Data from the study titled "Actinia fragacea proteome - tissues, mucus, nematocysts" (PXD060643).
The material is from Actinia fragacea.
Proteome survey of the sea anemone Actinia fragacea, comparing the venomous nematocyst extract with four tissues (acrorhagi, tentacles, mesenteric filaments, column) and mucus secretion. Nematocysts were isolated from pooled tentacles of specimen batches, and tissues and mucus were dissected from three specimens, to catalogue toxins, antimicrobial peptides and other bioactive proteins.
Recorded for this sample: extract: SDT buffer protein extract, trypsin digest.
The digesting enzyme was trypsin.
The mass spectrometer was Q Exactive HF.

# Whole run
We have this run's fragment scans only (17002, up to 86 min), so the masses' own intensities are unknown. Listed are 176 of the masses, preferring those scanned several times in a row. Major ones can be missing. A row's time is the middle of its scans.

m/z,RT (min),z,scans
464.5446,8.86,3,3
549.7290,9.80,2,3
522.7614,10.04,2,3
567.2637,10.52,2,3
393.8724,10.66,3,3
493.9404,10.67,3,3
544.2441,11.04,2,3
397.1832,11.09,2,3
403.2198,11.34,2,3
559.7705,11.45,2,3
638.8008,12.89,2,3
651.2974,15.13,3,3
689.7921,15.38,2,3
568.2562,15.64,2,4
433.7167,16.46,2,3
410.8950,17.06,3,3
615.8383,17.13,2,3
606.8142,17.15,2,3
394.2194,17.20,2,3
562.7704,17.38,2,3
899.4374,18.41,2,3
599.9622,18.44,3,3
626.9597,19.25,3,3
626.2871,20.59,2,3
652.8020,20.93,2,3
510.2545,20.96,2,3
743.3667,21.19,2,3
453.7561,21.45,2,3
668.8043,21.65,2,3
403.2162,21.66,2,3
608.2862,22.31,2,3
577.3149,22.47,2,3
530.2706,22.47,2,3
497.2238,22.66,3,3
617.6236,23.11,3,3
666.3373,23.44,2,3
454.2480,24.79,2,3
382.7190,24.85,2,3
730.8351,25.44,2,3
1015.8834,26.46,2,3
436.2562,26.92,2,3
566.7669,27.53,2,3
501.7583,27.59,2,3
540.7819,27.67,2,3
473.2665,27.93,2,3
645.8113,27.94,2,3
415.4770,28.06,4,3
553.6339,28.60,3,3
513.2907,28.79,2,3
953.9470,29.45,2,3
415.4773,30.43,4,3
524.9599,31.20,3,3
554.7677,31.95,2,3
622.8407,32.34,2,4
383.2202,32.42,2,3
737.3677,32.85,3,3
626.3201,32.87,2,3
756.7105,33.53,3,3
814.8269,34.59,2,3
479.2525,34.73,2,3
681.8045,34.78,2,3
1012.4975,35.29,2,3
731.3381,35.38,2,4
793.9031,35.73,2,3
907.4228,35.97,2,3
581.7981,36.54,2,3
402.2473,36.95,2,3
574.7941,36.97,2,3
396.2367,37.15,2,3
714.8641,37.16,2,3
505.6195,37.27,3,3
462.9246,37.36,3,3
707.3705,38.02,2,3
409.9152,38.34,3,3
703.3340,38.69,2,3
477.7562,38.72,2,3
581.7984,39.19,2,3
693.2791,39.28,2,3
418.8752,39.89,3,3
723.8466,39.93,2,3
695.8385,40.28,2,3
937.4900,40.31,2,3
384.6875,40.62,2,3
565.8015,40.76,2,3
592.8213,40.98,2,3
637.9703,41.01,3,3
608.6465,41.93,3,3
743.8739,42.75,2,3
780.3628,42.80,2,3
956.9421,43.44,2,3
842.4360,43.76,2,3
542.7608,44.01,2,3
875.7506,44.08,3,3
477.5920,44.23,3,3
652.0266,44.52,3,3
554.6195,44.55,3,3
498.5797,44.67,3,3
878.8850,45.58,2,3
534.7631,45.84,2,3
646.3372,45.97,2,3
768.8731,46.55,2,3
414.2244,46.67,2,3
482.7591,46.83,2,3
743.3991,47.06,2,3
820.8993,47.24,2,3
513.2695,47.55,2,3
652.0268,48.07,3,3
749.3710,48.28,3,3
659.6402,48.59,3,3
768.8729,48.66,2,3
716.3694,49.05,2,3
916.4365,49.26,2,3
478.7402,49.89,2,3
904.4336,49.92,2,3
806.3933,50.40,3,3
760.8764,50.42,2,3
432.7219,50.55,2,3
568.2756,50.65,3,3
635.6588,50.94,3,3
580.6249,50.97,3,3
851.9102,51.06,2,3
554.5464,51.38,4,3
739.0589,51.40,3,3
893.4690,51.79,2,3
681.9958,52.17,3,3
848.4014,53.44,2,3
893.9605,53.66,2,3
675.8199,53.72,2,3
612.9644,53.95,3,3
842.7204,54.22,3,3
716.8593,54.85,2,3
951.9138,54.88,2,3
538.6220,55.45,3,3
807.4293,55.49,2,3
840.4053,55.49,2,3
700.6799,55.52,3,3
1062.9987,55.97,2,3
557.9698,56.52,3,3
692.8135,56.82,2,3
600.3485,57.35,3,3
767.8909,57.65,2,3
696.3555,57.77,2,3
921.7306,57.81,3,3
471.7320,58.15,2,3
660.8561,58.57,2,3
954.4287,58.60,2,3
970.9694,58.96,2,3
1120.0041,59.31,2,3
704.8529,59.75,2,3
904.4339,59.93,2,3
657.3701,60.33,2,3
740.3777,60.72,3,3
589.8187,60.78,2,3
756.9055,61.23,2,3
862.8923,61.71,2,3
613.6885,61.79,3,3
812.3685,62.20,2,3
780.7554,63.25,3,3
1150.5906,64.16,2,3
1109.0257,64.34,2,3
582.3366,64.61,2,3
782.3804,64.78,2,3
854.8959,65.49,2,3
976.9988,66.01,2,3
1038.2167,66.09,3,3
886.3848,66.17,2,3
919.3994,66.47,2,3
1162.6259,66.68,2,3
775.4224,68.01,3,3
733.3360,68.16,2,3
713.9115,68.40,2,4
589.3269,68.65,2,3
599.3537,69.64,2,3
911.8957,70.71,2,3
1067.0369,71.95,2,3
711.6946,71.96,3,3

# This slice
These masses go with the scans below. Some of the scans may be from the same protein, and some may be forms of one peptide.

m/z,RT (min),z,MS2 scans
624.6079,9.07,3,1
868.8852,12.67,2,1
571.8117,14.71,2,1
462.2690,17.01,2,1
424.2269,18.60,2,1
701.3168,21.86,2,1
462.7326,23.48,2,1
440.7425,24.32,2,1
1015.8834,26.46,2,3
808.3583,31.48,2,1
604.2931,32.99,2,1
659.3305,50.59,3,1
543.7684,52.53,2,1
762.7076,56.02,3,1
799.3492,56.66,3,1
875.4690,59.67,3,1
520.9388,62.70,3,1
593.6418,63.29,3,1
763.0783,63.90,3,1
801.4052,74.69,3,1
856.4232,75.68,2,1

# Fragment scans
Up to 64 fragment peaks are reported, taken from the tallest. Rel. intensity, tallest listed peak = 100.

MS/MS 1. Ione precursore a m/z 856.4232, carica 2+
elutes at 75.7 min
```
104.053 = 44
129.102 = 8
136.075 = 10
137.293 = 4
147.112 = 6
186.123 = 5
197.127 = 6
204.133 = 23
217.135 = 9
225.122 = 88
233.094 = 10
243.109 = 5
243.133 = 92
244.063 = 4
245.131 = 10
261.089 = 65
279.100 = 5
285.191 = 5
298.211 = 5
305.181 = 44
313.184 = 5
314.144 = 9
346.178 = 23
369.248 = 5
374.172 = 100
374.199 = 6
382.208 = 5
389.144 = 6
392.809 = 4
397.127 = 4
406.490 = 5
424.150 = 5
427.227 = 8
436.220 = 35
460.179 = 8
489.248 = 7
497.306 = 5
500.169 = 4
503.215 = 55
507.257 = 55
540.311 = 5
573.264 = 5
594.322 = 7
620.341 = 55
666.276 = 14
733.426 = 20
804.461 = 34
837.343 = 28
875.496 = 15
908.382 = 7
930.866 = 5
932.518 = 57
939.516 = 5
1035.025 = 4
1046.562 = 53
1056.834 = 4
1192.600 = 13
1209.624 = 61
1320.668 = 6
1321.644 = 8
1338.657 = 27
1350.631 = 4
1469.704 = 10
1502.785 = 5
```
Proposed peptide: (ac)-SIMEYNGAAIIAMTGK
How sure: almost certain
Next best: nothing close
Source protein: Proteasome subunit beta (LOC116295665, A0A6P8HVM2, Actinia tenebrosa)
Annotated peaks:
104.05	immonium M
129.10	y1-H2O
136.08	immonium Y
147.11	y1
186.12	y2-H2O
204.13	y2
217.14	internal IM-CO
225.12	b2-H2O
233.09	internal MT
243.11	internal NGA
243.13	b2
245.13	internal IM
261.09	internal ME
298.21	internal AII
305.18	y3
313.18	internal GAAI
314.14	internal NGAA
346.18	a3
369.25	internal AAII
374.17	b3
424.15	internal MEY
436.22	y4
489.25	y5-H2O
503.22	b4
507.26	y5
620.34	y6
666.28	b5
733.43	y7
804.46	y8
837.34	b7
875.50	y9
908.38	b8
932.52	y10
1046.56	y11
1192.60	y12-NH3
1209.62	y12
1321.64	y13-NH3
1338.66	y13
1469.70	y14

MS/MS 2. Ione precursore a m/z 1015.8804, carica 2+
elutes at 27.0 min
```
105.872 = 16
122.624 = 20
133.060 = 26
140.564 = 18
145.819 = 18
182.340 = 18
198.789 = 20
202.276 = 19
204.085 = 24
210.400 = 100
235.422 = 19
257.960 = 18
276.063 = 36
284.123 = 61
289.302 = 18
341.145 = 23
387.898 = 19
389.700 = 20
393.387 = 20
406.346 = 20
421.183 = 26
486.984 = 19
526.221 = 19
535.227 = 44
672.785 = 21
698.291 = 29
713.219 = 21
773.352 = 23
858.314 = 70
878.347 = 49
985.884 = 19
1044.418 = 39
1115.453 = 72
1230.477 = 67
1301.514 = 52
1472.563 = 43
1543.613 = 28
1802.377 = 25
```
Proposed peptide: DC(cam)PDAGNADASVC(cam)YNC(cam)NK
How sure: highly likely
Next best: nothing close
Source protein: Cellular nucleic acid-binding protein-like (LOC116305876, A0A6P8IX35, Actinia tenebrosa)
Annotated peaks:
276.06	b2
284.12	internal PDA
341.15	internal PDAG
421.18	y3
526.22	internal PDAGNA
535.23	y4
698.29	y5
713.22	b7-NH3
858.31	y6
878.35	y16^2
1044.42	y8
1115.45	y9
1230.48	y10
1301.51	y11
1472.56	y13
1543.61	y14

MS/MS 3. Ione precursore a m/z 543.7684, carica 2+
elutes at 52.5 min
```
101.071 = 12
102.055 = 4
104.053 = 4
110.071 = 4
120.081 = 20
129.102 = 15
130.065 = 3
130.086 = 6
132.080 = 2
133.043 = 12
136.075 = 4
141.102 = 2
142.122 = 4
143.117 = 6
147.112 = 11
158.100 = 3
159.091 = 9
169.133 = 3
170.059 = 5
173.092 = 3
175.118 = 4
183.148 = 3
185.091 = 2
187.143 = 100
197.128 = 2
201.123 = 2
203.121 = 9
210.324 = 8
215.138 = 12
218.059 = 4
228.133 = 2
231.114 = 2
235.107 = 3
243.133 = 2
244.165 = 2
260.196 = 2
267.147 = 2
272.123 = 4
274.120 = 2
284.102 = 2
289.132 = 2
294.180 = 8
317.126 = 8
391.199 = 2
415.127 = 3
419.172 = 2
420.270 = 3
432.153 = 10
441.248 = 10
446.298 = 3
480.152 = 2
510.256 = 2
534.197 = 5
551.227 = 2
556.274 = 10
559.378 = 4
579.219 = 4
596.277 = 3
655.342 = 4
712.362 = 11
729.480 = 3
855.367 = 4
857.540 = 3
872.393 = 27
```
Proposed peptide: TIC(cam)GVDFFK
How sure: almost certain
Next best: nothing close
Source protein: Calbindin-32-like (LOC116306419, A0A6P8J2N5, Actinia tenebrosa)
Annotated peaks:
120.08	immonium F
129.10	y1-H2O
130.09	y1-NH3
133.04	immonium C(cam)
147.11	y1
187.14	a2
197.13	b2-H2O
215.14	b2
218.06	internal C(cam)G
272.12	internal GVD
274.12	internal IC(cam)
294.18	y2
317.13	internal C(cam)GV
432.15	internal C(cam)GVD
441.25	y3
556.27	y4
655.34	y5
712.36	y6
855.37	y7-NH3
872.39	y7

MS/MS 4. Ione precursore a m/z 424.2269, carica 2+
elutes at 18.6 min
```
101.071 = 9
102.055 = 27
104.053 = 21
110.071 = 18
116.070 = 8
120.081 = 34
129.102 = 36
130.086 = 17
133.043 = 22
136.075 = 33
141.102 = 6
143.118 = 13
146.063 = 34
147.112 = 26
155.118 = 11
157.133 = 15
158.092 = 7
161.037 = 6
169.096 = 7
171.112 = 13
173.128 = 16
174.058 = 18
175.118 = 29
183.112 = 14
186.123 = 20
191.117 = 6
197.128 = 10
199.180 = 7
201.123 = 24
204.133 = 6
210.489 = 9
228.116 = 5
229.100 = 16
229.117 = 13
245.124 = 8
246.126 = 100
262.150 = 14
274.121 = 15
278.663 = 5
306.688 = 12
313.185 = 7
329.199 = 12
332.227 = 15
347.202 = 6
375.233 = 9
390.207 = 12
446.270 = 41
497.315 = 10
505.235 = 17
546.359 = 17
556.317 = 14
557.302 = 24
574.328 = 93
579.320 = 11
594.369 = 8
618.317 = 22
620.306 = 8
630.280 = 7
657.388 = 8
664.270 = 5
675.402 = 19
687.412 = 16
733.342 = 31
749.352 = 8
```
Proposed peptide: AGALC(cam)LSR
How sure: more likely than not
Next best: nothing close
Source protein: Alpha-2-macroglobulin (A2M, Q7SIH1, Bos taurus), a common contaminant, if the peptide is right
Annotated peaks:
101.07	a2
133.04	immonium C(cam)
158.09	y1-NH3
175.12	y1
245.12	y2-NH3
262.15	y2
313.19	b4
375.23	y3

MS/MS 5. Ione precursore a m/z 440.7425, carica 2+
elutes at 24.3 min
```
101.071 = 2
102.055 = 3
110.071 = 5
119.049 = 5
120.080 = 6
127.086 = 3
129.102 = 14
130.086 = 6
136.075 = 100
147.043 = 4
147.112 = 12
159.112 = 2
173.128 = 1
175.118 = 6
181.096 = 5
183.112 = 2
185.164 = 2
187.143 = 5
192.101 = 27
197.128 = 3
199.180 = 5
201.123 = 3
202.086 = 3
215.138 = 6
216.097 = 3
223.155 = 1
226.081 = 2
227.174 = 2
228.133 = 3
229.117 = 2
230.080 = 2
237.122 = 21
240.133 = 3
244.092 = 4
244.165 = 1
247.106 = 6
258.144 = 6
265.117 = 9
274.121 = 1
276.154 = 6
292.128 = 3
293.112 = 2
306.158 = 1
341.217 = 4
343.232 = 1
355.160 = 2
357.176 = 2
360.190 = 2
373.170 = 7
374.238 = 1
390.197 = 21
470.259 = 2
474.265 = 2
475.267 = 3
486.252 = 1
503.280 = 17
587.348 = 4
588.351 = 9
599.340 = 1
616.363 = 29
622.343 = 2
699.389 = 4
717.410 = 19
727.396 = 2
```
Proposed peptide: YTLINEK
How sure: almost certain
Next best: nothing close
Source protein: Aldose 1-epimerase (LOC116296960, A0A6P8I8F7, Actinia tenebrosa)
Annotated peaks:
102.06	immonium E
129.10	y1-H2O
130.09	y1-NH3
136.08	immonium Y
147.11	y1
187.14	internal TL-CO
197.13	internal TL-H2O
199.18	internal LI-CO
215.14	internal TL
216.10	internal NE-CO
226.08	internal NE-H2O
227.17	internal LI
228.13	internal IN
237.12	a2
244.09	internal NE
247.11	b2-H2O
258.14	y2-H2O
265.12	b2
276.15	y2
341.22	internal LIN
357.18	internal INE
360.19	b3-H2O
373.17	y3-NH3
390.20	y3
470.26	internal LINE
486.25	y4-NH3
503.28	y4
599.34	y5-NH3
616.36	y5
717.41	y6

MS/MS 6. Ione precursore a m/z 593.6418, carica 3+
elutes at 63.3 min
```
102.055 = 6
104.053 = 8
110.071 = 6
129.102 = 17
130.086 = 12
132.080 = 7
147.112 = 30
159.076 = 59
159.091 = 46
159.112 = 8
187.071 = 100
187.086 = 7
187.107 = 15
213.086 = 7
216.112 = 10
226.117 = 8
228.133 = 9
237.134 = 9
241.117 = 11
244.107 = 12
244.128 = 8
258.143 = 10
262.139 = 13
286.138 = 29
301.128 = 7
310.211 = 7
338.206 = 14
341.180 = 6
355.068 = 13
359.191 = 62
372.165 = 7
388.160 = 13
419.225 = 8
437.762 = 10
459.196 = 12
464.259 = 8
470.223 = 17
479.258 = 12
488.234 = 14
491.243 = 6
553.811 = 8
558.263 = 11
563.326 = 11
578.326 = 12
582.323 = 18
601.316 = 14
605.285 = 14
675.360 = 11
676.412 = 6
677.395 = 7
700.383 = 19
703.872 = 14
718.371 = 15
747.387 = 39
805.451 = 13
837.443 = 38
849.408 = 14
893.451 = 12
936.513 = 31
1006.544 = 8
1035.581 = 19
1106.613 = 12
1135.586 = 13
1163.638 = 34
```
Proposed peptide: DAVSGWGAVVHVIEPDK
How sure: almost certain
Next best: nothing close
Source protein: Proteasome subunit beta (LOC116295665, A0A6P8HVM2, Actinia tenebrosa)
Annotated peaks:
102.06	immonium E
110.07	immonium H
129.10	y1-H2O
130.09	y1-NH3
147.11	y1
159.08	a2
159.09	immonium W
159.11	internal VS-CO
187.07	b2
187.11	internal VS
213.09	internal PD
216.11	internal GW-CO
228.13	internal GAV
237.13	internal VH
244.11	internal GW
244.13	y2-H2O
258.14	a3
262.14	y2
286.14	b3
301.13	internal GWG
341.18	y3-H2O
359.19	y3
372.17	internal GWGA
388.16	internal SGWG
419.23	y7^2
470.22	y4-H2O
479.26	internal HVIE
488.23	y4
553.81	y10^2
582.32	y11^2
601.32	y5
675.36	y12^2
700.38	y6
703.87	y13^2
747.39	y14^2
837.44	y7
936.51	y8
1035.58	y9
1106.61	y10
1163.64	y11

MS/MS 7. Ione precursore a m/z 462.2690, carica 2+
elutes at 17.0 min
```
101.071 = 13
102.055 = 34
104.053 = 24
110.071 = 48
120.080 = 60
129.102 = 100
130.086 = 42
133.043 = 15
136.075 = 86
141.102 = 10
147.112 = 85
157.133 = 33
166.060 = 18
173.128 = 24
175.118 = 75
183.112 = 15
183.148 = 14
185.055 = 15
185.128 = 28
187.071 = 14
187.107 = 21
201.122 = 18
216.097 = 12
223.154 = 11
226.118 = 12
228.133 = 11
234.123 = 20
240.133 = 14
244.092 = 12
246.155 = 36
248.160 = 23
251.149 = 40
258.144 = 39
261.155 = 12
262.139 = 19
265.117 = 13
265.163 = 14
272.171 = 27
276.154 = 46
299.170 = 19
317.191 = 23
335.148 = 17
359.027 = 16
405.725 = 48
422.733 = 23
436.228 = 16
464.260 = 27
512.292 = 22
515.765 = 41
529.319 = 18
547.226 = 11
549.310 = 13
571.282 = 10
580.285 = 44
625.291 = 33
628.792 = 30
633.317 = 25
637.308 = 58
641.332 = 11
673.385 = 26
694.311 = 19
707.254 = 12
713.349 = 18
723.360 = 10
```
Proposed peptide: LHNALLDK
How sure: almost certain
Next best: nothing close
Source protein: Calbindin-32-like (LOC116306419, A0A6P8J2N5, Actinia tenebrosa)
Annotated peaks:
110.07	immonium H
129.10	y1-H2O
130.09	y1-NH3
147.11	y1
223.15	a2
251.15	b2
262.14	y2
405.73	y7^2
436.23	b4
549.31	b5
673.39	y6

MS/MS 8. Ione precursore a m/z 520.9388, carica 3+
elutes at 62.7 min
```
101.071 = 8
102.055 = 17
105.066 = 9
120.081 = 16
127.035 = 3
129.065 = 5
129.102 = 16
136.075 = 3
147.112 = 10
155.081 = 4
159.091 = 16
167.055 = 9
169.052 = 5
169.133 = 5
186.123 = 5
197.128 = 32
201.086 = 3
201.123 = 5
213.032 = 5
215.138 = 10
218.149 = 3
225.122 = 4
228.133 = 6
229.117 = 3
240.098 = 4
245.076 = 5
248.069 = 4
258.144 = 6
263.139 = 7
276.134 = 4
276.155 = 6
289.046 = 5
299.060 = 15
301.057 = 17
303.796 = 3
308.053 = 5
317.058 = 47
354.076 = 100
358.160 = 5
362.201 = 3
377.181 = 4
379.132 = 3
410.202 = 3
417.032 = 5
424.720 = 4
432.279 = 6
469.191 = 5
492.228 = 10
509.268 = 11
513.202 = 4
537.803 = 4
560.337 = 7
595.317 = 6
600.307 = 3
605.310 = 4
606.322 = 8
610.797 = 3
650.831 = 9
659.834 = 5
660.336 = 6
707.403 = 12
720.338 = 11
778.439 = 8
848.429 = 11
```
Proposed peptide: ELEDLIKDISEEK
How sure: almost certain
Next best: nothing close
Source protein: Calbindin-32-like (LOC116306419, A0A6P8J2N5, Actinia tenebrosa)
Annotated peaks:
102.06	a1
129.10	y1-H2O
147.11	y1
215.14	a2
225.12	b2-H2O
258.14	y2-H2O
276.16	y2
358.16	internal LED
424.72	y7^2
469.19	b4-H2O
492.23	y4
537.80	y9^2
595.32	y10^2
605.31	y5
650.83	y11-H2O^2
659.83	y11^2
660.34	y11^2 M+1
720.34	y6
848.43	y7

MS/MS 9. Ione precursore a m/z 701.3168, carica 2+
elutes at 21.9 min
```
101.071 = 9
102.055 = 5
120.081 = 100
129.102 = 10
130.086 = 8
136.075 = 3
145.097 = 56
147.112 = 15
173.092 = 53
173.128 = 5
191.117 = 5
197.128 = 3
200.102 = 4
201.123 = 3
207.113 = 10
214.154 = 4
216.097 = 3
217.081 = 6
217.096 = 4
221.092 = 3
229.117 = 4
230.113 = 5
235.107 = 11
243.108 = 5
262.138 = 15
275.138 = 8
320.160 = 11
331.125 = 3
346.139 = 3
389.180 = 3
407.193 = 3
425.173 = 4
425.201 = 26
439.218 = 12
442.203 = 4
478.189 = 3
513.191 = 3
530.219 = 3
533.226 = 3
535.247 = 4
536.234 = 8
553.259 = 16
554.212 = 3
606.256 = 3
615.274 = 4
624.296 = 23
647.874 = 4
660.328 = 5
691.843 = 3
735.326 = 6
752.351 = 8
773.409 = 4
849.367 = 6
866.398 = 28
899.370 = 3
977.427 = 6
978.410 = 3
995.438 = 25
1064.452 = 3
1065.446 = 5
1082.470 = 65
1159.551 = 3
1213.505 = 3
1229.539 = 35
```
Proposed peptide: none found

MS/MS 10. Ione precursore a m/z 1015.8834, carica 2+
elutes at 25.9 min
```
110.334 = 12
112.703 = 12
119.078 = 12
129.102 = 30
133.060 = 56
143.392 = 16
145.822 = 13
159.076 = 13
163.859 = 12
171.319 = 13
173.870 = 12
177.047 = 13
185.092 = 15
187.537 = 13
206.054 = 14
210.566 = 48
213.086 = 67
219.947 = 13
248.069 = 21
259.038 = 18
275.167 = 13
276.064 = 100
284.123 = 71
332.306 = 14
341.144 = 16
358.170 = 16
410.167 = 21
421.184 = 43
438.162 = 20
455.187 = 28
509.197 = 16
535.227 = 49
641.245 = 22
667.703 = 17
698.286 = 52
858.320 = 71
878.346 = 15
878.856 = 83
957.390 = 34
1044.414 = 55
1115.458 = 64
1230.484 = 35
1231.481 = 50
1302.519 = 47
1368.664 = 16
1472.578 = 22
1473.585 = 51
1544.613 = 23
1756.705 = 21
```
The same precursor as scan 2. The peaks in common include scan 2's y4, y5, y6, y8, y9, y10, y13 and y16^2.
Proposed peptide: DC(cam)PDAGNADASVC(cam)YNC(cam)NK
How sure: almost certain
Next best: nothing close
Source protein: Cellular nucleic acid-binding protein-like (LOC116305876, A0A6P8IX35, Actinia tenebrosa)
Annotated peaks:
129.10	y1-H2O
248.07	a2
276.06	b2
284.12	internal PDA
341.14	internal PDAG
421.18	y3
455.19	internal PDAGN
535.23	y4
698.29	y5
858.32	y6
878.35	y16^2
957.39	y7
1044.41	y8
1115.46	y9
1230.48	y10
1231.48	y10 M+1
1472.58	y13

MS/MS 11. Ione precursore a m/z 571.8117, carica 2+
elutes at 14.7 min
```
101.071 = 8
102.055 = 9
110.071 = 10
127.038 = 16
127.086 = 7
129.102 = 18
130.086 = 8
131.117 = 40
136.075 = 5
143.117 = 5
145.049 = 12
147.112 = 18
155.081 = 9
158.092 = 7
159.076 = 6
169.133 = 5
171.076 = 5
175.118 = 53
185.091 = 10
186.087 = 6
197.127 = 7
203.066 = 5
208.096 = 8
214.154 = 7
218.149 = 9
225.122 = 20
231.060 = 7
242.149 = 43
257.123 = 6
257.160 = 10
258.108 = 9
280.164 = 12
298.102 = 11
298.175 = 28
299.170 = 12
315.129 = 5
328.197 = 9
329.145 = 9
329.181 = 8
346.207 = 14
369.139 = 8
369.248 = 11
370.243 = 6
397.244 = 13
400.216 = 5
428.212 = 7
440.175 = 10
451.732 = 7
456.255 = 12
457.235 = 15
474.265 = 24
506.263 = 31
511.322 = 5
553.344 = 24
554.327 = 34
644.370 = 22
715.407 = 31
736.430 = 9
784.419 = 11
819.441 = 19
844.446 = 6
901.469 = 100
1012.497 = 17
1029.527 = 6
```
Proposed peptide: IQGEAAVQQAK
How sure: almost certain
Next best: nothing close
Source protein: Major vault protein (LOC116290889, A0A6P8HMK9, Actinia tenebrosa)
Annotated peaks:
101.07	immonium Q
102.06	immonium E
129.10	y1-H2O
130.09	y1-NH3
147.11	y1
158.09	internal QG-CO
186.09	internal QG
214.15	a2
218.15	y2
225.12	b2-NH3
242.15	b2
257.12	internal QQ
258.11	internal GEA
299.17	b3
315.13	internal QGE
328.20	y3-H2O
329.15	internal GEAA
329.18	y3-NH3
346.21	y3
400.22	a4
428.21	b4
456.26	y4-H2O
457.24	y4-NH3
474.27	y4
506.26	y10-H2O^2
644.37	y6
715.41	y7
844.45	y8
901.47	y9
1012.50	y10-NH3
1029.53	y10

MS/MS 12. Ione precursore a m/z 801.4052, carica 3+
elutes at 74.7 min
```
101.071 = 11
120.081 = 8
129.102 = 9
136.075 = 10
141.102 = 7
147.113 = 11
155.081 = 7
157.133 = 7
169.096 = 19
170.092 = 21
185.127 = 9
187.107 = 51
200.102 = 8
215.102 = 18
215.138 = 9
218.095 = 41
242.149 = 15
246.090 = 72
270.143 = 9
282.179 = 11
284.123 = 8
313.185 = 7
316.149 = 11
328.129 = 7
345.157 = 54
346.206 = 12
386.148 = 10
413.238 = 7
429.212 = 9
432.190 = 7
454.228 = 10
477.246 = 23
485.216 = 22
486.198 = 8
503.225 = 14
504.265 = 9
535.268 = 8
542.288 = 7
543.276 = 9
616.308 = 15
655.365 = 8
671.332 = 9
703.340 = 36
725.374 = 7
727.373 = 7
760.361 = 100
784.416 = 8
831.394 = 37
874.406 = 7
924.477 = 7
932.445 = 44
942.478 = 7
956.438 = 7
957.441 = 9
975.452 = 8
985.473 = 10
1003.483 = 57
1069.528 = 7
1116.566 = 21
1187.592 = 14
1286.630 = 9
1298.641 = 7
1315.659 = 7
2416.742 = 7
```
Proposed peptide: NMVSAIGAETIQAIATAGPEMQAK
How sure: almost certain
Next best: nothing close
Source protein: Major vault protein (LOC116290889, A0A6P8HMK9, Actinia tenebrosa)
Annotated peaks:
101.07	immonium Q
129.10	y1-H2O
147.11	y1
155.08	internal GP
157.13	internal AI-CO
169.10	internal VS-H2O
185.13	internal AI
187.11	internal VS
200.10	internal QA
215.14	internal TI
218.10	a2
242.15	internal IQ
246.09	b2
284.12	internal GPE
313.19	internal IQA
328.13	b3-NH3
345.16	b3
346.21	y3
432.19	b4
477.25	y4
485.22	b5-H2O
486.20	b5-NH3
503.23	b5
616.31	b6
703.34	y6
760.36	y7
831.39	y8
932.45	y9
956.44	b10-H2O
957.44	b10-H2O M+1
985.47	y10-H2O
1003.48	y10
1069.53	b11-H2O
1116.57	y11
1187.59	y12
1286.63	b13
1298.64	y13-NH3
1315.66	y13

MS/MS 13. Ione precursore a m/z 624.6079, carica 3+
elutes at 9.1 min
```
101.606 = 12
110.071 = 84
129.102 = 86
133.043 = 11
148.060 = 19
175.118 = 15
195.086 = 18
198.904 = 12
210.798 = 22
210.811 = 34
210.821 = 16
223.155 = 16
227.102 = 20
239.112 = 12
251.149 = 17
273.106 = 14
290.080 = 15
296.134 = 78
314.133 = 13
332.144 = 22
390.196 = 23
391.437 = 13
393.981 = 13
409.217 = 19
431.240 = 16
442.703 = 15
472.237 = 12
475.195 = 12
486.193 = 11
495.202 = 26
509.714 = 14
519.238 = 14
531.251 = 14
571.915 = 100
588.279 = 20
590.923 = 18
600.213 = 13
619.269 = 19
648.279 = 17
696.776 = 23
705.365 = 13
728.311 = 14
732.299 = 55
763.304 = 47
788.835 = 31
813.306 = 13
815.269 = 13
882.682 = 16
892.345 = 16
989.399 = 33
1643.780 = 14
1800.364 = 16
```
Proposed peptide: no confident match

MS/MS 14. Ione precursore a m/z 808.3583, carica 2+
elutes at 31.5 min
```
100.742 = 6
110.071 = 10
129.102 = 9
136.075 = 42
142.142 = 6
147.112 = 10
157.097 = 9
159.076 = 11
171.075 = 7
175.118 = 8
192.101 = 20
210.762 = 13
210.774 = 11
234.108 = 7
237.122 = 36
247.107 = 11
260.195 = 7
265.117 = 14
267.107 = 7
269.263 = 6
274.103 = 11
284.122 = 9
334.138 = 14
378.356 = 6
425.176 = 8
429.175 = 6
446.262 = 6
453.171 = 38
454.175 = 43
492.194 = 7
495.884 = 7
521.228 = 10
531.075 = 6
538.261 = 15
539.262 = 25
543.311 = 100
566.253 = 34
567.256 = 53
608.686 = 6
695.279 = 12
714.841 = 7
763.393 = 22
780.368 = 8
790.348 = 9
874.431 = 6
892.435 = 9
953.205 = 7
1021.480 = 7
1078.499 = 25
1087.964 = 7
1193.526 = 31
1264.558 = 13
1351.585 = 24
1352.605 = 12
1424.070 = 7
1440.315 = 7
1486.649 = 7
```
Proposed peptide: YTSADGEEGYPGELK
How sure: almost certain
Next best: nothing close
Source protein: Aldose 1-epimerase (LOC116296960, A0A6P8I8F7, Actinia tenebrosa)
Annotated peaks:
129.10	y1-H2O
136.08	immonium Y
147.11	y1
159.08	internal SA
237.12	a2
247.11	b2-H2O
260.20	y2
265.12	b2
274.10	internal SAD
284.12	internal PGE
334.14	b3-H2O
446.26	y4
543.31	y5
763.39	y7
874.43	y8-H2O
892.44	y8
1021.48	y9
1078.50	y10
1193.53	y11
1264.56	y12
1351.59	y13

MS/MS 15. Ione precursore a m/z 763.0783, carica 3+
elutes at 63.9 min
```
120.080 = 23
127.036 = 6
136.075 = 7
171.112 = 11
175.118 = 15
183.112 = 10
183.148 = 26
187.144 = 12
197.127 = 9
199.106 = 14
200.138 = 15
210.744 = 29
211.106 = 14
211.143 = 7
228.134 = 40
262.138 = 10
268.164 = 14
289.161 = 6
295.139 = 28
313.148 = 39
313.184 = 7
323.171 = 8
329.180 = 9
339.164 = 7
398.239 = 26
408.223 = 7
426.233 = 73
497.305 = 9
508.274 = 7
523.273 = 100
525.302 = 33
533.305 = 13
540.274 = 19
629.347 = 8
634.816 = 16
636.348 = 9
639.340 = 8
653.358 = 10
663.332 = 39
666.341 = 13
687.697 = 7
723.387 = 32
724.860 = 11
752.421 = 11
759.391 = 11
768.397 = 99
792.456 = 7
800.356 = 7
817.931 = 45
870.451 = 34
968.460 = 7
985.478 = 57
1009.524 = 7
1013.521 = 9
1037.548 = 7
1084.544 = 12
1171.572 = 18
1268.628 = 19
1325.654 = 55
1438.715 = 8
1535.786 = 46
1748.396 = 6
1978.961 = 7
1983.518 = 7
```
Proposed peptide: INPTNIVPIGPSVDFSLPHNR
How sure: almost certain
Next best: nothing close
Source protein: Uncharacterized protein LOC116295164 (LOC116295164, A0A6P8I1K6, Actinia tenebrosa)
Annotated peaks:
120.08	immonium F
171.11	internal IG
175.12	y1
183.15	internal PI-CO
197.13	internal VP
199.11	internal PT
200.14	a2
211.11	b2-NH3
211.14	internal PI
228.13	b2
262.14	y4^2
268.16	internal PIG
289.16	y2
295.14	internal NPT-H2O
313.15	internal NPT
329.18	internal TNI
398.24	a4
408.22	b4-H2O
426.23	b4
523.27	y4
525.30	internal PTNIV
540.27	b5
634.82	y11^2
636.35	y5
653.36	b6
663.33	y12^2
723.39	y6
752.42	b7
759.39	y14-H2O^2
768.40	y14^2
817.93	y15^2
870.45	y7
968.46	y8-NH3
985.48	y8
1084.54	y9
1171.57	y10
1268.63	y11
1325.65	y12
1438.72	y13
1535.79	y14

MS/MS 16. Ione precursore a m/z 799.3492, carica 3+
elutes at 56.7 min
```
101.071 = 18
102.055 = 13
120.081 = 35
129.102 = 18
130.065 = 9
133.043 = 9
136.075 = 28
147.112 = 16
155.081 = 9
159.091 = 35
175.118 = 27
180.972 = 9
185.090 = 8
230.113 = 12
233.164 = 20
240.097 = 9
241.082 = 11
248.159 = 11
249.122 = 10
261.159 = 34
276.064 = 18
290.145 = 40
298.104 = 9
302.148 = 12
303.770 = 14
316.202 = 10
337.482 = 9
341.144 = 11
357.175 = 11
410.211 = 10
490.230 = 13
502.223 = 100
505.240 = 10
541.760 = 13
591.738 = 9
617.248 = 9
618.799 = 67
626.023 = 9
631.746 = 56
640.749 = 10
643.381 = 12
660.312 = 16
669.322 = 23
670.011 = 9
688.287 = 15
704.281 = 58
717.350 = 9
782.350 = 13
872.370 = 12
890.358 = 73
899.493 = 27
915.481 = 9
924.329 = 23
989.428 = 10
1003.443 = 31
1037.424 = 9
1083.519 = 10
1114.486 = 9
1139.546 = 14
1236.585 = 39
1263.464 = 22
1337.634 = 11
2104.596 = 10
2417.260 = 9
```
Proposed peptide: QEVPHEGPMC(cam)DLLWSDPDDR
How sure: highly likely
Next best: nothing close
Source protein: Serine/threonine-protein phosphatase (LOC116308487, A0A6P8J538, Actinia tenebrosa)
Annotated peaks:
101.07	a1
102.06	immonium E
133.04	immonium C(cam)
155.08	internal GP
159.09	immonium W
175.12	y1
230.11	a2
240.10	b2-H2O
241.08	b2-NH3
276.06	internal C(cam)D
290.15	y2
357.18	b3
502.22	y4
617.25	y5
631.75	b11-H2O^2
640.75	b11^2
688.29	b12-H2O^2
704.28	y6
890.36	y7
1003.44	y8
1263.46	b11-NH3

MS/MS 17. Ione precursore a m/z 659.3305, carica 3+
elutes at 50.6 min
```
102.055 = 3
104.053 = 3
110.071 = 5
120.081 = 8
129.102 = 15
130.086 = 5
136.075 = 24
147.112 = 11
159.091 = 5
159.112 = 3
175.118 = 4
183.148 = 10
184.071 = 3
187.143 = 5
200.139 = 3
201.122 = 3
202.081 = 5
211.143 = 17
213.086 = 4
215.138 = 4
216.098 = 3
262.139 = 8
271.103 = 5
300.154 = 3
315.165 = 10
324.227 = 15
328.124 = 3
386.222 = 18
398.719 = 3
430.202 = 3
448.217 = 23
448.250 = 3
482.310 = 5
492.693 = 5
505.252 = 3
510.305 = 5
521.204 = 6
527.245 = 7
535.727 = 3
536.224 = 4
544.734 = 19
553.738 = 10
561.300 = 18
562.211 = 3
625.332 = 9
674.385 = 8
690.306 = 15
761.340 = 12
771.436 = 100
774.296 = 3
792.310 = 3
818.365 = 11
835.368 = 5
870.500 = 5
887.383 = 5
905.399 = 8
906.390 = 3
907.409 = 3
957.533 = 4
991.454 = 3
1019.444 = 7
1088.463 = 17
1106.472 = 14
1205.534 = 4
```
Proposed peptide: KADP(ox)DFAGSNSVPLLWDK
How sure: about even
Next best: nothing close
Source protein: Uncharacterized protein LOC116295164 (LOC116295164, A0A6P8I1K6, Actinia tenebrosa), if the peptide is right
Annotated peaks:
120.08	immonium F
129.10	y1-H2O
130.09	y1-NH3
147.11	y1
159.09	immonium W
183.15	internal PL-CO
184.07	internal SN-H2O
200.14	b2
202.08	internal SN
211.14	internal PL
216.10	y3-NH3^2
262.14	y2
315.17	b3
324.23	internal PLL
386.22	y6^2
430.20	y3-H2O
448.22	y3
510.31	internal PLLW
544.73	b11-H2O^2
553.74	b11^2
561.30	y4
625.33	internal PLLWD
674.39	y5
690.31	b6
761.34	b7
771.44	y6
818.37	b8
870.50	y7
887.38	b9-H2O
905.40	b9
957.53	y8
1019.44	b10
1088.46	b11-H2O
1106.47	b11
1205.53	b12

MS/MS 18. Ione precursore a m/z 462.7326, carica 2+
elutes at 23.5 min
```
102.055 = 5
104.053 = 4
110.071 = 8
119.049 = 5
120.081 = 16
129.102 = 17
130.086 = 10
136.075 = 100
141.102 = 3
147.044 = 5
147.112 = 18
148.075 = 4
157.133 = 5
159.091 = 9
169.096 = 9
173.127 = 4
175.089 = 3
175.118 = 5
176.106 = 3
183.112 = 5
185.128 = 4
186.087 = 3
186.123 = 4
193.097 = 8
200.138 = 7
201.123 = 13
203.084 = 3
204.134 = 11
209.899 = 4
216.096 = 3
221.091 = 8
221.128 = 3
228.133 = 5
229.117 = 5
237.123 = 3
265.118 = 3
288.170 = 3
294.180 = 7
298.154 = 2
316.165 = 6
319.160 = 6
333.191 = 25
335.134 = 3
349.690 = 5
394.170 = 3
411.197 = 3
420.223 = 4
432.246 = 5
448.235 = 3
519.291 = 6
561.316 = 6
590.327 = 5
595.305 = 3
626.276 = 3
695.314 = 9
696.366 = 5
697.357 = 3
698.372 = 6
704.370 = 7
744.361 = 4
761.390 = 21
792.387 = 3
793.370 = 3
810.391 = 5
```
Proposed peptide: YGNASVWK
How sure: almost certain
Next best: nothing close
Source protein: Serine/threonine-protein phosphatase (LOC116308487, A0A6P8J538, Actinia tenebrosa)
Annotated peaks:
129.10	y1-H2O
130.09	y1-NH3
136.08	immonium Y
147.11	y1
159.09	immonium W
186.09	internal NA
193.10	a2
203.08	b2-H2O
221.09	b2
316.17	y2-NH3
333.19	y2
335.13	b3
519.29	y4
590.33	y5
704.37	y6
744.36	y7-NH3
761.39	y7

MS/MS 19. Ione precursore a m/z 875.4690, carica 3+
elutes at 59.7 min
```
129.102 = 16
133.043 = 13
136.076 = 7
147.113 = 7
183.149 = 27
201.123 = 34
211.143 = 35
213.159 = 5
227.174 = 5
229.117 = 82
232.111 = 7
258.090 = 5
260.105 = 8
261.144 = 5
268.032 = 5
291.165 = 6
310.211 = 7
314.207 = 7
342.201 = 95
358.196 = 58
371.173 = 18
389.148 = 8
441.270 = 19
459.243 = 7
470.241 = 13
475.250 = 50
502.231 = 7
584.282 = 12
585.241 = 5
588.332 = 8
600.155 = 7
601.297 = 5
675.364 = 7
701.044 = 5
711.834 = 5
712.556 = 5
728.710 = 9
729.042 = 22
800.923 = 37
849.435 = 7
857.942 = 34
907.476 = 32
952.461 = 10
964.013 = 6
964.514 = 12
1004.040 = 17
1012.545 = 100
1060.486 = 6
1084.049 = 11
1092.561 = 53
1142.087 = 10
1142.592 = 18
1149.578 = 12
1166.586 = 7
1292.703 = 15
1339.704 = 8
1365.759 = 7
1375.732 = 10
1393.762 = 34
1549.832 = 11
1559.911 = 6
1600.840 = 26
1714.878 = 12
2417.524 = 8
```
Proposed peptide: DLLVC(cam)PIVNPGQTNRPVYLPSGSK
How sure: almost certain
Next best: nothing close
Source protein: Uncharacterized protein LOC116290231 (LOC116290231, A0A6P8HK77, Actinia tenebrosa)
Annotated peaks:
129.10	y1-H2O
133.04	immonium C(cam)
136.08	immonium Y
147.11	y1
183.15	internal PI-CO
201.12	a2
211.14	internal PI
213.16	internal LV
227.17	internal LL
229.12	b2
232.11	internal VC(cam)-CO
258.09	internal C(cam)P
260.11	internal VC(cam)
291.17	y3
310.21	internal PIV
314.21	a3
342.20	b3
371.17	internal C(cam)PI
441.27	b4
470.24	internal LVC(cam)P
475.25	y5
588.33	y6
601.30	b5
800.92	y15^2
849.44	y16-NH3^2
857.94	y16^2
907.48	y17^2
964.01	y18^2
964.51	y18^2 M+1
1004.04	y19-NH3^2
1012.55	y19^2
1084.05	y20-NH3^2
1092.56	y20^2
1142.09	y21^2
1142.59	y21^2 M+1
1600.84	y15
1714.88	y16

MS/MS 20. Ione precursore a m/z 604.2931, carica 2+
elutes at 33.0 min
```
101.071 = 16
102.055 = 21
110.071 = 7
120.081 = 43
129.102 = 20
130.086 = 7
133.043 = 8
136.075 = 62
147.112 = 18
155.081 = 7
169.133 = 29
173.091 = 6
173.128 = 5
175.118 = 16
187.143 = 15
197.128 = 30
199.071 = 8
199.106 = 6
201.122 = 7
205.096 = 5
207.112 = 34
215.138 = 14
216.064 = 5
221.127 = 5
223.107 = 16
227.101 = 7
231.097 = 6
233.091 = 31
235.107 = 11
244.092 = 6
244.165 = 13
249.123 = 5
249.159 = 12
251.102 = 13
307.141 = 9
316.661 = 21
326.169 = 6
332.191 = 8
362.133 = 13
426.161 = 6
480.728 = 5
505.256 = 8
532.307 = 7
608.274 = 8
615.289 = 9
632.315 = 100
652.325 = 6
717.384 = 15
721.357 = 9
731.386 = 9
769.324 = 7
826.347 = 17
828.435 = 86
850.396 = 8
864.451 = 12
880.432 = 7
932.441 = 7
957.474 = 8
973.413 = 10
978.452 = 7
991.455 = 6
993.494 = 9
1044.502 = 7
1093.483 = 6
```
Proposed peptide: YSEPVPSIC(cam)R
How sure: almost certain
Next best: nothing close
Source protein: Uncharacterized protein LOC116290231 (LOC116290231, A0A6P8HK77, Actinia tenebrosa)
Annotated peaks:
102.06	immonium E
133.04	immonium C(cam)
136.08	immonium Y
169.13	internal PV-CO
173.13	internal SI-CO
175.12	y1
197.13	internal PV
199.11	internal EP-CO
201.12	internal SI
223.11	a2
227.10	internal EP
233.09	b2-H2O
251.10	b2
316.66	y5^2
326.17	internal EPV
362.13	b3-H2O
615.29	y5-NH3
632.32	y5
731.39	y6
828.44	y7
957.47	y8
1044.50	y9

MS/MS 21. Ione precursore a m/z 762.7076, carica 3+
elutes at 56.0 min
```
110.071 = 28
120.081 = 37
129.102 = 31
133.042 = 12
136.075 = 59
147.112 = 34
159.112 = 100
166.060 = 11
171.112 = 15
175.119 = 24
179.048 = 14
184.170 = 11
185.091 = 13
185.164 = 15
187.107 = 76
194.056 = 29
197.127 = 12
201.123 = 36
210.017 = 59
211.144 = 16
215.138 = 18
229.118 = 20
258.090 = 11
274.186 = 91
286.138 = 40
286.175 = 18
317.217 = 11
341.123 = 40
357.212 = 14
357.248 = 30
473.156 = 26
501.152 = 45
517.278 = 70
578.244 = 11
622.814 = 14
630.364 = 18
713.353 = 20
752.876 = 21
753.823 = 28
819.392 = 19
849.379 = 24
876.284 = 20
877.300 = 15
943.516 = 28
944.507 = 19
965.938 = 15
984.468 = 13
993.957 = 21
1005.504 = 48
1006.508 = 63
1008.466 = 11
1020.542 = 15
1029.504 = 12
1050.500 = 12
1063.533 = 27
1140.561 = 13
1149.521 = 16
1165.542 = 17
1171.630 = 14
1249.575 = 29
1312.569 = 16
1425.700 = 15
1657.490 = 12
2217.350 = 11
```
Proposed peptide: unassigned

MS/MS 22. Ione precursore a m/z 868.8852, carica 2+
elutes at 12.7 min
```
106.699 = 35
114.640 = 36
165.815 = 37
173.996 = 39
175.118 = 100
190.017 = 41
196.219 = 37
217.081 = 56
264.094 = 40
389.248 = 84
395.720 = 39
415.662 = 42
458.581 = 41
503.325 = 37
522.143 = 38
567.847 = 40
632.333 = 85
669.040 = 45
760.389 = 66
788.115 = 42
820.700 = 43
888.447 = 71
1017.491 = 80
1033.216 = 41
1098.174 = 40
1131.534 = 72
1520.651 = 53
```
Proposed peptide: SESTSNNEQQNETIR
How sure: almost certain
Next best: nothing close
Source protein: GRIP and coiled-coil domain-containing protein 2-like isoform X1 (LOC116303111, A0A6P8INM4, Actinia tenebrosa)
Annotated peaks:
175.12	y1
217.08	b2
389.25	y3
632.33	y5
760.39	y6
888.45	y7
1017.49	y8
1131.53	y9

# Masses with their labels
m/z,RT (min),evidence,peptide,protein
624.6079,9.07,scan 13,unknown,-
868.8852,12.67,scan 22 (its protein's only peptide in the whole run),SESTSNNEQQNETIR,GRIP and coiled-coil domain-containing protein 2-like isoform X1 (A0A6P8INM4) (rests on one peptide)
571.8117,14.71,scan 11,IQGEAAVQQAK,Major vault protein (A0A6P8HMK9)
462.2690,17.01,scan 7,LHNALLDK,Calbindin-32-like (A0A6P8J2N5)
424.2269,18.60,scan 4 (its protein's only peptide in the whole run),AGALC(cam)LSR (uncertain),"A2M of Bos taurus, a contaminant, if the peptide is right (rests on one peptide)"
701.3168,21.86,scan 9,unknown,-
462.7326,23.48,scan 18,YGNASVWK,Serine/threonine-protein phosphatase (A0A6P8J538)
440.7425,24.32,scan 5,YTLINEK,Aldose 1-epimerase (A0A6P8I8F7)
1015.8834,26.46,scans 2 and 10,DC(cam)PDAGNADASVC(cam)YNC(cam)NK,Cellular nucleic acid-binding protein-like (A0A6P8IX35)
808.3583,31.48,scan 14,YTSADGEEGYPGELK,Aldose 1-epimerase (A0A6P8I8F7)
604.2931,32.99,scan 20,YSEPVPSIC(cam)R,Uncharacterized protein LOC116290231 (A0A6P8HK77)
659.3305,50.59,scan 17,KADP(ox)DFAGSNSVPLLWDK (uncertain),"Uncharacterized protein LOC116295164 (A0A6P8I1K6), if the peptide is right"
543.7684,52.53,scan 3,TIC(cam)GVDFFK,Calbindin-32-like (A0A6P8J2N5)
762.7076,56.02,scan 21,unknown,-
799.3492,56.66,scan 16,QEVPHEGPMC(cam)DLLWSDPDDR,Serine/threonine-protein phosphatase (A0A6P8J538)
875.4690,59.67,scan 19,DLLVC(cam)PIVNPGQTNRPVYLPSGSK,Uncharacterized protein LOC116290231 (A0A6P8HK77)
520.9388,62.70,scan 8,ELEDLIKDISEEK,Calbindin-32-like (A0A6P8J2N5)
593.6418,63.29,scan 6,DAVSGWGAVVHVIEPDK,Proteasome subunit beta (A0A6P8HVM2)
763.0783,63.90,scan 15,INPTNIVPIGPSVDFSLPHNR,Uncharacterized protein LOC116295164 (A0A6P8I1K6)
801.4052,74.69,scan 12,NMVSAIGAETIQAIATAGPEMQAK,Major vault protein (A0A6P8HMK9)
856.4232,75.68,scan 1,(ac)-SIMEYNGAAIIAMTGK,Proteasome subunit beta (A0A6P8HVM2)

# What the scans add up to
- Scans 1 and 6: 2 peptides of Proteasome subunit beta (LOC116295665, A0A6P8HVM2, Actinia tenebrosa). These scans cover residues 2-17 and 178-194 of its 205 residues.
- Scans 3, 7 and 8: 3 peptides of Calbindin-32-like (LOC116306419, A0A6P8J2N5, Actinia tenebrosa). These scans cover residues 43-55, 105-113 and 162-169 of its 276 residues.
- Scans 5 and 14: 2 peptides of Aldose 1-epimerase (LOC116296960, A0A6P8I8F7, Actinia tenebrosa). These scans cover residues 21-27 and 131-145 of its 344 residues.
- Scans 11 and 12: 2 peptides of Major vault protein (LOC116290889, A0A6P8HMK9, Actinia tenebrosa). These scans cover residues 752-762 and 814-837 of its 873 residues.
- Scans 16 and 18: 2 peptides of Serine/threonine-protein phosphatase (LOC116308487, A0A6P8J538, Actinia tenebrosa). These scans cover residues 138-145 and 188-207 of its 310 residues.
- Scans 19 and 20: 2 peptides of Uncharacterized protein LOC116290231 (LOC116290231, A0A6P8HK77, Actinia tenebrosa). These scans cover residues 650-659 and 731-754 of its 960 residues.